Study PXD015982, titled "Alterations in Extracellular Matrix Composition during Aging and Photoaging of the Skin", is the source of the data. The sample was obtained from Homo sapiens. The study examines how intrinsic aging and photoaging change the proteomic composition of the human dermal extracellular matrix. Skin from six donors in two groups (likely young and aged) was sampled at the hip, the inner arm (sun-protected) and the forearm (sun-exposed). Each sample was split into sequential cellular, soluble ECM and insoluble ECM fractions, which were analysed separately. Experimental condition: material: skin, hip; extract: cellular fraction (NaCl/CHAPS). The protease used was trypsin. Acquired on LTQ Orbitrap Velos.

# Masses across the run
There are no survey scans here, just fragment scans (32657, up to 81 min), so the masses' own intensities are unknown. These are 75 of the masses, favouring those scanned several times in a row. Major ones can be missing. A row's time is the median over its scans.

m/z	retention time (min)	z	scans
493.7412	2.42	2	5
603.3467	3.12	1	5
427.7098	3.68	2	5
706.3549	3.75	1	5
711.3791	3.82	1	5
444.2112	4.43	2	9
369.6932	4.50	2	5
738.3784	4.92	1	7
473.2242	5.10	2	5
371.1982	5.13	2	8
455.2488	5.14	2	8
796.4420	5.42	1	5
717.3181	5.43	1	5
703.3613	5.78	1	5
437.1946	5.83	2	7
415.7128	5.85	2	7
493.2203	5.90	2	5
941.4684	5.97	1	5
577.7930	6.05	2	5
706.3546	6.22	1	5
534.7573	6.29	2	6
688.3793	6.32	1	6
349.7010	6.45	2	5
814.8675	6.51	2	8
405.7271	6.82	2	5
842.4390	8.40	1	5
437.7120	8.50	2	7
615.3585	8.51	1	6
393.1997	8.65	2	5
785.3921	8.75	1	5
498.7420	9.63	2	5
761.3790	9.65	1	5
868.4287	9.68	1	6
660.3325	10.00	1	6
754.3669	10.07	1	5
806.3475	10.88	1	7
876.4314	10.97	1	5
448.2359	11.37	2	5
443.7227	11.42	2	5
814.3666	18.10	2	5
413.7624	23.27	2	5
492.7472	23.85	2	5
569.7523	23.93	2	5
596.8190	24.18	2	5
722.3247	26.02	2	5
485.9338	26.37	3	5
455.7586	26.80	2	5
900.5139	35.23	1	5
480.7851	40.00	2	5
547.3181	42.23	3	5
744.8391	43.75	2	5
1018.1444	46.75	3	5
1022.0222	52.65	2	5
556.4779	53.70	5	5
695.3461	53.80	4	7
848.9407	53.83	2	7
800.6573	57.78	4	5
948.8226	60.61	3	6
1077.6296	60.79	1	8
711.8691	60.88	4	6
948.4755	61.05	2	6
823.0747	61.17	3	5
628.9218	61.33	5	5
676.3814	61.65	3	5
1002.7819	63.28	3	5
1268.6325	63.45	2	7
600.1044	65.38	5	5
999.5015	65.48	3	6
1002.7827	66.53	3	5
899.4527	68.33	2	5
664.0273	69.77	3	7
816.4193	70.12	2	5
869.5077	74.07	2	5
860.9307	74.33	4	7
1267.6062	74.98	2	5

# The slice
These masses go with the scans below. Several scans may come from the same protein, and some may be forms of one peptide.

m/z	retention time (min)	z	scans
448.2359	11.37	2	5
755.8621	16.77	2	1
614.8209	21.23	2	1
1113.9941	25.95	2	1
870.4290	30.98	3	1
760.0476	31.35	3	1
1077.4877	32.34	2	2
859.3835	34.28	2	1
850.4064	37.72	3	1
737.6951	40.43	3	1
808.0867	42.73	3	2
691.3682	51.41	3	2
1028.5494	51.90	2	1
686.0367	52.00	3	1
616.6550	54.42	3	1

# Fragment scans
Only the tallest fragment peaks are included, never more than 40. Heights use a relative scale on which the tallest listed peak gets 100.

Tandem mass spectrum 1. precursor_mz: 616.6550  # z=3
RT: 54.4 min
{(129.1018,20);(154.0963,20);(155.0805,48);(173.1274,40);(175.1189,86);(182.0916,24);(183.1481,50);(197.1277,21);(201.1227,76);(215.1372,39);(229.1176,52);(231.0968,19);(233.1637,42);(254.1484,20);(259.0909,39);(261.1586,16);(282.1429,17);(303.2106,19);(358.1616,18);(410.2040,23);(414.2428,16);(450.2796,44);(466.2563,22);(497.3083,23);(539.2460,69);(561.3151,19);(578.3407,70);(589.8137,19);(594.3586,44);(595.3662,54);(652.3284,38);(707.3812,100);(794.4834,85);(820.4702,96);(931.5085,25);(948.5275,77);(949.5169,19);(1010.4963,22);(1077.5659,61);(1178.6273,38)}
Call: QAVEELTEQLEQFKR
Certainty: 0.99
Competing matches: -
Protein: Myosin-11 (MYH11, P35749)
Annotated peaks: y5 at 707.3812 | y6 at 820.4702 | y1 at 175.1189 | y7 at 948.5275 | internal VE-28 at 201.1227 | y4 at 578.3407 | b5-18 at 539.2460 | y8 at 1077.5659 | internal VE at 229.1176 | y3 at 450.2796 | internal LT at 215.1372 | internal EE at 259.0909 | y9 at 1178.6273 | b6-18 at 652.3284 | y7-17 at 931.5085 | b2-18 at 182.0916 | b4-18 at 410.2040 | b9-18 at 1010.4963 | y7-17^2 at 466.2563 | internal LT-18 at 197.1277 | y9^2 at 589.8137 | y4-17 at 561.3151 | y2 at 303.2106 | internal TE at 231.0968 | internal VEE at 358.1616 | b3-17 at 282.1429

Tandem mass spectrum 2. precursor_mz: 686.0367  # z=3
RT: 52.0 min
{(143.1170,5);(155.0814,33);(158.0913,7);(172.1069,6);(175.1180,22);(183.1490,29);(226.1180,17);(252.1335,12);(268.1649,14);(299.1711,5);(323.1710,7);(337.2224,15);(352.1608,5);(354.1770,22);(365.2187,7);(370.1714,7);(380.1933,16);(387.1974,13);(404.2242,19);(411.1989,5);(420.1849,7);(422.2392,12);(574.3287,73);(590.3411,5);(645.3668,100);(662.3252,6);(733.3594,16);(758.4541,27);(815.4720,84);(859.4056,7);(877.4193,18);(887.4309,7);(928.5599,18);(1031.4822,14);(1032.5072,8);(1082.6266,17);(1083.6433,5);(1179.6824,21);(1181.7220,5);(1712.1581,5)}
Call: GSPGAQGPPGAPGPLGIAGITGAR
Certainty: 0.90
Competing matches: -
Protein: Collagen alpha-1(III) chain (COL3A1, P02461)
Annotated peaks: y7 at 645.3668 | y9 at 815.4720 | y6 at 574.3287 | internal PG at 155.0814 | y8 at 758.4541 | internal PGAQ at 354.1770 | y1 at 175.1180 | y13 at 1179.6824 | y4 at 404.2242 | b11 at 877.4193 | y10 at 928.5599 | y12 at 1082.6266 | internal PGA at 226.1180 | internal QGPP at 380.1933 | internal GPL at 268.1649 | b13 at 1031.4822 | y4-17 at 387.1974 | internal PGPLG at 422.2392 | internal GPP at 252.1335 | b11-18 at 859.4056 | b5 at 370.1714 | internal PPGA at 323.1710 | y1-17 at 158.0913 | internal PGPL at 365.2187 | y13^2 at 590.3411 | b5-18 at 352.1608 | internal PGAQG at 411.1989 | internal GIAG at 299.1711

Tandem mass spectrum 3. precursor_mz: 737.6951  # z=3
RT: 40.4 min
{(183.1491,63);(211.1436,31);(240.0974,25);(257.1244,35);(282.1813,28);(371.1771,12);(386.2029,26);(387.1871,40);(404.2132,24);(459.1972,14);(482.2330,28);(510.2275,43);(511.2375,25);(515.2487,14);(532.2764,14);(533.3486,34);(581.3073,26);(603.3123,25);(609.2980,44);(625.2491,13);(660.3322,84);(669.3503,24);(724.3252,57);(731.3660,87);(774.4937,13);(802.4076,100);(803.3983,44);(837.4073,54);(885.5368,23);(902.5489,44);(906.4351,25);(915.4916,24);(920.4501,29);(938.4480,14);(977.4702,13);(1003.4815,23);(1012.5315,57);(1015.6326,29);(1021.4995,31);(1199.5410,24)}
Call: VTGDHVDLTTC(+57.02)PLAAGAQQEK
Certainty: 0.99
Competing matches: -
Protein: Cystatin-M (CST6, Q15828)
Annotated peaks: y8 at 802.4076 | y7 at 731.3660 | y6 at 660.3322 | internal PL-28 at 183.1491 | y10 at 1012.5315 | b7 at 724.3252 | b8 at 837.4073 | b6 at 609.2980 | b5 at 510.2275 | y3-17 at 387.1871 | internal QQ at 257.1244 | b10-18 at 1021.4995 | internal PL at 211.1436 | b9-18 at 920.4501 | a5 at 482.2330 | internal PLA at 282.1813 | a6 at 581.3073 | y3-18 at 386.2029 | y5 at 603.3123 | b11 at 1199.5410 | y9 at 915.4916 | y3 at 404.2132 | b9 at 938.4480 | y4-17 at 515.2487 | y4 at 532.2764 | y18^2 at 977.4702 | internal C(+57.02)PL at 371.1771

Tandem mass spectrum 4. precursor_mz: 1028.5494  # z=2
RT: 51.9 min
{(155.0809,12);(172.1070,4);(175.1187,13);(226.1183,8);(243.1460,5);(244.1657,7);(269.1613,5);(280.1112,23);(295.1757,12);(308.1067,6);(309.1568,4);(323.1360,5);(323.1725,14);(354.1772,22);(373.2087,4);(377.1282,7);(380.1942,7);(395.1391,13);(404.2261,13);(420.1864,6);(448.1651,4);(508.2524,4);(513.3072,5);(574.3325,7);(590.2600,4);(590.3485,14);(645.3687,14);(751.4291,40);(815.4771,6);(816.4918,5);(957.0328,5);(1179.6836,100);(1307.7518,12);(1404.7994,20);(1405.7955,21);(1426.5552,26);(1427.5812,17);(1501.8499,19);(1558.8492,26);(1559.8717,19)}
Same neutral mass as scan 2, in a different charge state and at about the same time. The peaks in common include that scan's y1, y4, y6, y7, y9, y13 and y13^2.
Call: GSPGAQGPPGAPGPLGIAGITGAR
Certainty: 0.90
Competing matches: -
Protein: Collagen alpha-1(III) chain (COL3A1, P02461)
Annotated peaks: y13 at 1179.6836 | y17^2 at 751.4291 | internal PGAQ at 354.1772 | y16+i at 1405.7955 | y16 at 1404.7994 | y17 at 1501.8499 | y13^2 at 590.3485 | internal PPGA at 323.1725 | y7 at 645.3687 | y1 at 175.1187 | y4 at 404.2261 | y15 at 1307.7518 | internal PG at 155.0809 | internal PGA at 226.1183 | y6 at 574.3325 | internal QGPP at 380.1942 | y9 at 815.4771 | internal GPPG at 309.1568 | internal PGAQGP at 508.2524

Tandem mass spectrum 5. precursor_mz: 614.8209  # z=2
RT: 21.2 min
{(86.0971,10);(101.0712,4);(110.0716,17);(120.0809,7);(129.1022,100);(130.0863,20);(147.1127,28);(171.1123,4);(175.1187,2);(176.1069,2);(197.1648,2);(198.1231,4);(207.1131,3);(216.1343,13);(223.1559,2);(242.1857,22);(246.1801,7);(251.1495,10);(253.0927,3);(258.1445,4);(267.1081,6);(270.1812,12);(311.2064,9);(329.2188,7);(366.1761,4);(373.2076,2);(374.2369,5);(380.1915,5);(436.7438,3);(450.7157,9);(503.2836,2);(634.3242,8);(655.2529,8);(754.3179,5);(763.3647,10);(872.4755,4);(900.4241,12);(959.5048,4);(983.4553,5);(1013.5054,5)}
Call: SKLHEMEGAVK
Certainty: 0.99
Competing matches: -
Protein: Myosin-11 (MYH11, P35749)
Annotated peaks: y1-18 at 129.1022 | y1 at 147.1127 | internal KL at 242.1857 | y1-17 at 130.0863 | imm(H) at 110.0716 | b2 at 216.1343 | y8 at 900.4241 | imm(L/I) at 86.0971 | y7 at 763.3647 | internal LH at 251.1495 | y8^2 at 450.7157 | b3-18 at 311.2064 | y6 at 634.3242 | b3 at 329.2188 | y2 at 246.1801 | internal HE at 267.1081 | internal LHE at 380.1915 | b9 at 983.4553 | y9 at 1013.5054 | y4 at 374.2369 | b2-18 at 198.1231 | internal AV at 171.1123 | internal LH-28 at 223.1559 | y5 at 503.2836

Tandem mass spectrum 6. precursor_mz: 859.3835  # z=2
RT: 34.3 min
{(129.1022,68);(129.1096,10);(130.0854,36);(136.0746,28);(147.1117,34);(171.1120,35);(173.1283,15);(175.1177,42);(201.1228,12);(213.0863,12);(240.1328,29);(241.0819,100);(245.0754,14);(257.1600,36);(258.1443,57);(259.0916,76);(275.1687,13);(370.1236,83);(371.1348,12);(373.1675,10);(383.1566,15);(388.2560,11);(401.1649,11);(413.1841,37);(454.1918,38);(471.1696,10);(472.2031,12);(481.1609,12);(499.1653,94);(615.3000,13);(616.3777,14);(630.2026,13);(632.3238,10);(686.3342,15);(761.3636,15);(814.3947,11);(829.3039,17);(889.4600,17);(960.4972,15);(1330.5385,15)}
Call: (-17.03)-QEEEMQAKEDELQK
Certainty: 0.99
Competing matches: -
Protein: Myosin-11 (MYH11, P35749)
Annotated peaks: b2 at 241.0819 | b4 at 499.1653 | b3 at 370.1236 | internal EE at 259.0916 | y1-18 at 129.1022 | y2-17 at 258.1443 | y2-18 at 257.1600 | y1-17 at 130.0854 | y1 at 147.1117 | b7 at 829.3039 | y7 at 889.4600 | y6 at 761.3636 | y8 at 960.4972 | internal ED at 245.0754 | y5-17 at 615.3000 | y2 at 275.1687 | b5 at 630.2026 | b4-18 at 481.1609 | a2 at 213.0863 | y3 at 388.2560 | y5 at 632.3238 | a4 at 471.1696

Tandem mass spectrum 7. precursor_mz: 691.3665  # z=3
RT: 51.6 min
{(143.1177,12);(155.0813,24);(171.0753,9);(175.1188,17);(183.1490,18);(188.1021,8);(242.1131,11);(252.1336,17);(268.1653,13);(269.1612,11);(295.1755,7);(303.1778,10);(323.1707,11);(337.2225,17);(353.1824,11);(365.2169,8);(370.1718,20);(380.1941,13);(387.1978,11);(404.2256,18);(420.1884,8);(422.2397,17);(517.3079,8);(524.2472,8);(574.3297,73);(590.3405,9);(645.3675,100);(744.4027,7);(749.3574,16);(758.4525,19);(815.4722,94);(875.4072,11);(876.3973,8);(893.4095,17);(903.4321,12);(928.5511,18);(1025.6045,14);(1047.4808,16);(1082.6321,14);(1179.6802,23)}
Call: unidentified

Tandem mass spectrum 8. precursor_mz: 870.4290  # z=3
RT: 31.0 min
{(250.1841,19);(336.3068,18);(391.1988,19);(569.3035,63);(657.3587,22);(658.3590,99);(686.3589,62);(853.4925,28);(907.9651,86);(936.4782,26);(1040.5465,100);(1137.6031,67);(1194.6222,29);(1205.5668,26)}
Call: GEGGPP(+15.99)GVAGPPGGSGPAGPP(+15.99)GPQGVKGER
Certainty: 0.35
Competing matches: -
Protein: Collagen alpha-1(III) chain (COL3A1, P02461), if the peptide is right
Annotated peaks: y10 at 1040.5465 | y20^2 at 907.9651 | y11 at 1137.6031 | y11^2 at 569.3035 | y12 at 1194.6222 | y21^2 at 936.4782

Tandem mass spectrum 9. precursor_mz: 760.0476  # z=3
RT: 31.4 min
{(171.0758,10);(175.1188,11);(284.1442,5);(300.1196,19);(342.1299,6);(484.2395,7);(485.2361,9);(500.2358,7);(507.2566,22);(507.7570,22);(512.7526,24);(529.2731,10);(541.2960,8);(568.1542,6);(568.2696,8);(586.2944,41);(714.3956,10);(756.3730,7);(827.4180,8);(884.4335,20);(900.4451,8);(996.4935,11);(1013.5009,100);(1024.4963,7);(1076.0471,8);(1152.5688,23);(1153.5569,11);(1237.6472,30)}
Call: GAP(+15.99)GFRGPAGPNGIP(+15.99)GEKGPAGER
Certainty: 0.35
Competing matches: -
Protein: Collagen alpha-1(III) chain (COL3A1, P02461), if the peptide is right
Annotated peaks: y10 at 1013.5009 | y6 at 586.2944 | b13 at 1152.5688 | y10^2+i at 507.7570 | y10^2 at 507.2566 | b10 at 884.4335 | internal P(+15.99)GE at 300.1196 | y10-17 at 996.4935 | y1 at 175.1188 | y5 at 529.2731 | internal P(+15.99)G at 171.0758 | y7 at 714.3956 | internal P(+15.99)GEKG at 485.2361 | y9 at 900.4451 | b9 at 827.4180 | b13-17^2 at 568.2696 | b8 at 756.3730

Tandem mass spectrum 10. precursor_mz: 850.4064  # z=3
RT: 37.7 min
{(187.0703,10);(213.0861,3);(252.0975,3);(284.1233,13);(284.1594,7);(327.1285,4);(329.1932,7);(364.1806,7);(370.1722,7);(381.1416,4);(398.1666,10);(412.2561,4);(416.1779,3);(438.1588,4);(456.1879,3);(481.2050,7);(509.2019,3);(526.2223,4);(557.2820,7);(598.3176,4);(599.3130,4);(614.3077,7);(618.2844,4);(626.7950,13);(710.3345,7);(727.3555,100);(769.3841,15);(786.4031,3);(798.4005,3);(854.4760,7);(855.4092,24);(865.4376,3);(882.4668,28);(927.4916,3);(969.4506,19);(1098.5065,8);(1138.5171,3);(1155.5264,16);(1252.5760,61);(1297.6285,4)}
Call: GETGAP(+15.99)GLKGENGLPGENGAP(+15.99)GPMGPR
Certainty: 0.25
Competing matches: -
Protein: Collagen alpha-1(III) chain (COL3A1, P02461), if the peptide is right
Annotated peaks: y7 at 727.3555 | y13 at 1252.5760 | y9 at 855.4092 | y10 at 969.4506 | y12 at 1155.5264 | y13^2 at 626.7950 | internal PGE at 284.1233 | b5-18 at 398.1666 | b2 at 187.0703 | y11 at 1098.5065 | internal P(+15.99)GL at 284.1594 | y3 at 329.1932 | y5 at 557.2820 | y7^2 at 364.1806 | y7-17 at 710.3345 | y6 at 614.3077 | b14 at 1297.6285 | internal PGENGA at 526.2223 | y13-17^2 at 618.2844 | internal P(+15.99)GLK at 412.2561 | internal P(+15.99)GLKGE at 598.3176 | b4-18 at 327.1285 | y8 at 798.4005 | y12-17 at 1138.5171 | internal P(+15.99)GPMG at 456.1879 | b5 at 416.1779

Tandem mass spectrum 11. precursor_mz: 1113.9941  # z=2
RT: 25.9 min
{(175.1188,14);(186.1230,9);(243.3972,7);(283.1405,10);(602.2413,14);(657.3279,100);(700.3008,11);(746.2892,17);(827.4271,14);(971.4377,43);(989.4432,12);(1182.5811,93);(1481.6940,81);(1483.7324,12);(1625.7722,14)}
Call: GEDGKDGSP(+15.99)GEP(+15.99)GANGLPGAAGER
Certainty: 0.40
Competing matches: -
Protein: Collagen alpha-1(III) chain (COL3A1, P02461), if the peptide is right
Annotated peaks: y7 at 657.3279 | y13 at 1182.5811 | y16 at 1481.6940 | b8 at 746.2892 | y9 at 827.4271 | y1 at 175.1188 | b6 at 602.2413 | y18 at 1625.7722 | internal GK at 186.1230

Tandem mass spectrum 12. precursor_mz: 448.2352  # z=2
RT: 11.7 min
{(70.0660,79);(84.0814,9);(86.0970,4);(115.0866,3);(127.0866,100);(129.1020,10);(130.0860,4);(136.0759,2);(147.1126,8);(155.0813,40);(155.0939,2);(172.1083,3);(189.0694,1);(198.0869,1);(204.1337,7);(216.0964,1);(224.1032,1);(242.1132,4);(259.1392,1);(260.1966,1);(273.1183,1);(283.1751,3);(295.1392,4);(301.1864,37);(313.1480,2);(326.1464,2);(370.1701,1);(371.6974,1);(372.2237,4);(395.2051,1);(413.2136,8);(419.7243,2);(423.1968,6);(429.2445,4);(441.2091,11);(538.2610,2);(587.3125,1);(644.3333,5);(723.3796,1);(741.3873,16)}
Call: GPPGSAGAPGK
Certainty: 0.99
Competing matches: -
Protein: Collagen alpha-1(I) chain (COL1A1, P02452)
Annotated peaks: a2 at 127.0866 | imm(P) at 70.0660 | b2 at 155.0813 | y3 at 301.1864 | y9 at 741.3873 | internal PGSAGA at 441.2091 | y1-18 at 129.1020 | imm(K-17) at 84.0814 | y1 at 147.1126 | y2 at 204.1337 | y8 at 644.3333 | y4 at 372.2237 | internal PGS at 242.1132 | y5 at 429.2445 | y1-17 at 130.0860 | y3-18 at 283.1751 | y10^2 at 419.7243 | internal PGSA at 313.1480 | internal PGS-18 at 224.1032 | internal PGSAG at 370.1701 | y7 at 587.3125 | y9-18 at 723.3796 | internal GSA at 216.0964 | internal GSAG at 273.1183 | internal GSA-18 at 198.0869

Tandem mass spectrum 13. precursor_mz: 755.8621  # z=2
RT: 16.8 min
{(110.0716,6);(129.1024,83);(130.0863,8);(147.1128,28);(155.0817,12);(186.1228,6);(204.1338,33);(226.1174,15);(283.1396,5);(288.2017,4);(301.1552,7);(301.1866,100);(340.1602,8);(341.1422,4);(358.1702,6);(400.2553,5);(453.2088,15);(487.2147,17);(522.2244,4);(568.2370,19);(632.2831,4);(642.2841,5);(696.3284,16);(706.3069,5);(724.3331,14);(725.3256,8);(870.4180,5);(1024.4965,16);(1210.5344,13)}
Call: GDKGEPGGP(+15.99)GADGVPGK
Certainty: 0.50
Competing matches: GDKGEP(+15.99)GGPGADGVPGK (confidence 0.20)
Protein: Collagen alpha-1(III) chain (COL3A1, P02461), if the peptide is right
Annotated peaks (best match): y3 at 301.1866 | y1-18 at 129.1024 | y2 at 204.1338 | y1 at 147.1128 | b5 at 487.2147 | y12 at 1024.4965 | internal PGGP(+15.99)GA at 453.2088 | b14 at 1210.5344 | internal PG at 155.0817 | b4-18 at 340.1602 | y1-17 at 130.0863 | y2-18 at 186.1228 | b4 at 358.1702 | b3-18 at 283.1396 | y4 at 400.2553 | b4-17 at 341.1422

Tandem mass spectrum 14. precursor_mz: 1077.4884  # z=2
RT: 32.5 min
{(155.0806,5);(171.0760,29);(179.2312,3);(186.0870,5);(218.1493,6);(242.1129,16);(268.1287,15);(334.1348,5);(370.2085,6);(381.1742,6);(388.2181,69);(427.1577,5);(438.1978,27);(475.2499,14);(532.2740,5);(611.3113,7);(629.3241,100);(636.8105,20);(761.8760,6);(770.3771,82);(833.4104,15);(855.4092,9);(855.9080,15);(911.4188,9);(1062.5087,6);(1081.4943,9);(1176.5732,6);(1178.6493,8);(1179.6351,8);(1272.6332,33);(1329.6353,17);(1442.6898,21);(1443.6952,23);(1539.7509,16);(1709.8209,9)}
Call: GSDGQP(+15.99)GPP(+15.99)GPP(+15.99)GTAGFPGSP(+15.99)GAK
Certainty: 0.70
Competing matches: -
Protein: Collagen alpha-1(III) chain (COL3A1, P02461), if the peptide is right
Annotated peaks: y7 at 629.3241 | y17^2 at 770.3771 | y4 at 388.2181 | y14 at 1272.6332 | internal P(+15.99)G at 171.0760 | internal P(+15.99)GPP(+15.99)G at 438.1978 | y16+i at 1443.6952 | y16 at 1442.6898 | y14^2 at 636.8105 | y15 at 1329.6353 | y17 at 1539.7509 | internal QP(+15.99) at 242.1129 | internal P(+15.99)GP at 268.1287 | y19^2+i at 855.9080 | y9 at 833.4104 | y5 at 475.2499 | y19^2 at 855.4092 | y19 at 1709.8209 | y7-18 at 611.3113 | y17-17^2 at 761.8760 | internal P(+15.99)GPP(+15.99) at 381.1742 | y12 at 1062.5087 | y2 at 218.1493 | y4-18 at 370.2085 | internal GP at 155.0806 | y6 at 532.2740 | b5-18 at 427.1577 | internal GQ at 186.0870

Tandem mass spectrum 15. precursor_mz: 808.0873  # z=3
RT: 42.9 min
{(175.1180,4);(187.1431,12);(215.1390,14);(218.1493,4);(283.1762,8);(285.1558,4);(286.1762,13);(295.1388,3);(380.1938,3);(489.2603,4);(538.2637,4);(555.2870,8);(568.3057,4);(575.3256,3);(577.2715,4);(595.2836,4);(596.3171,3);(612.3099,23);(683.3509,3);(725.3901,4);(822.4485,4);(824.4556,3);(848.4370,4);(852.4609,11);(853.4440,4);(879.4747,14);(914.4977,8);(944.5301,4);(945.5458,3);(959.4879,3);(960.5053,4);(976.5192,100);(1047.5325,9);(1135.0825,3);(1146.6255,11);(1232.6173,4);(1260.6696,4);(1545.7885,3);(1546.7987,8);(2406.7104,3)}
Call: GPPGSAGAPGKDGLNGLPGPIGP(+15.99)P(+15.99)GPR
Certainty: 0.20
Competing matches: GPPGSAGAPGKDGLNGLPGPIGPP(+15.99)GP(+15.99)R (confidence 0.15)
Protein: Collagen alpha-1(I) chain (COL1A1, P02452), if the peptide is right
Annotated peaks (best match): y10 at 976.5192 | y6 at 612.3099 | y9 at 879.4747 | y12 at 1146.6255 | b24^2 at 1047.5325 | internal PGK at 283.1762 | y5 at 555.2870 | y19^2 at 914.4977 | b8-18 at 577.2715 | y13 at 1260.6696 | internal PGKDGL at 568.3057 | y5-17 at 538.2637 | y8 at 822.4485 | internal GLN at 285.1558 | b8 at 595.2836 | y7 at 725.3901 | y1 at 175.1180 | y16 at 1545.7885 | y10-17 at 959.4879

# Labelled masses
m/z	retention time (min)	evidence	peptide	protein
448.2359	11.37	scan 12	GPPGSAGAPGK	COL1A1
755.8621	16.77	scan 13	GDKGEPGGP(+15.99)GADGVPGK (uncertain)	COL3A1, if the peptide is right
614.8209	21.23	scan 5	SKLHEMEGAVK	MYH11
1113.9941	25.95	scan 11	GEDGKDGSP(+15.99)GEP(+15.99)GANGLPGAAGER (only a guess)	COL3A1, if the peptide is right
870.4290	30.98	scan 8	GEGGPP(+15.99)GVAGPPGGSGPAGPP(+15.99)GPQGVKGER (only a guess)	COL3A1, if the peptide is right
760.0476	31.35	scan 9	GAP(+15.99)GFRGPAGPNGIP(+15.99)GEKGPAGER (only a guess)	COL3A1, if the peptide is right
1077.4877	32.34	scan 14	GSDGQP(+15.99)GPP(+15.99)GPP(+15.99)GTAGFPGSP(+15.99)GAK (uncertain)	COL3A1, if the peptide is right
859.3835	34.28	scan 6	(-17.03)-QEEEMQAKEDELQK	MYH11
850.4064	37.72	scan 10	GETGAP(+15.99)GLKGENGLPGENGAP(+15.99)GPMGPR (only a guess)	COL3A1, if the peptide is right
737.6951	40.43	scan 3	VTGDHVDLTTC(+57.02)PLAAGAQQEK	CST6
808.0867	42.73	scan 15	GPPGSAGAPGKDGLNGLPGPIGP(+15.99)P(+15.99)GPR (only a guess)	COL1A1, if the peptide is right
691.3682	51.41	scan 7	not assigned	-
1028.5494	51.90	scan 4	GSPGAQGPPGAPGPLGIAGITGAR	COL3A1
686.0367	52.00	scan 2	GSPGAQGPPGAPGPLGIAGITGAR	COL3A1
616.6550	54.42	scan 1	QAVEELTEQLEQFKR	MYH11

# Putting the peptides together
- Scans 1, 5 and 6: 3 peptides of Myosin-11 (MYH11, P35749). These scans cover residues 850-863, 1203-1217 and 1799-1809 of its 1972 residues.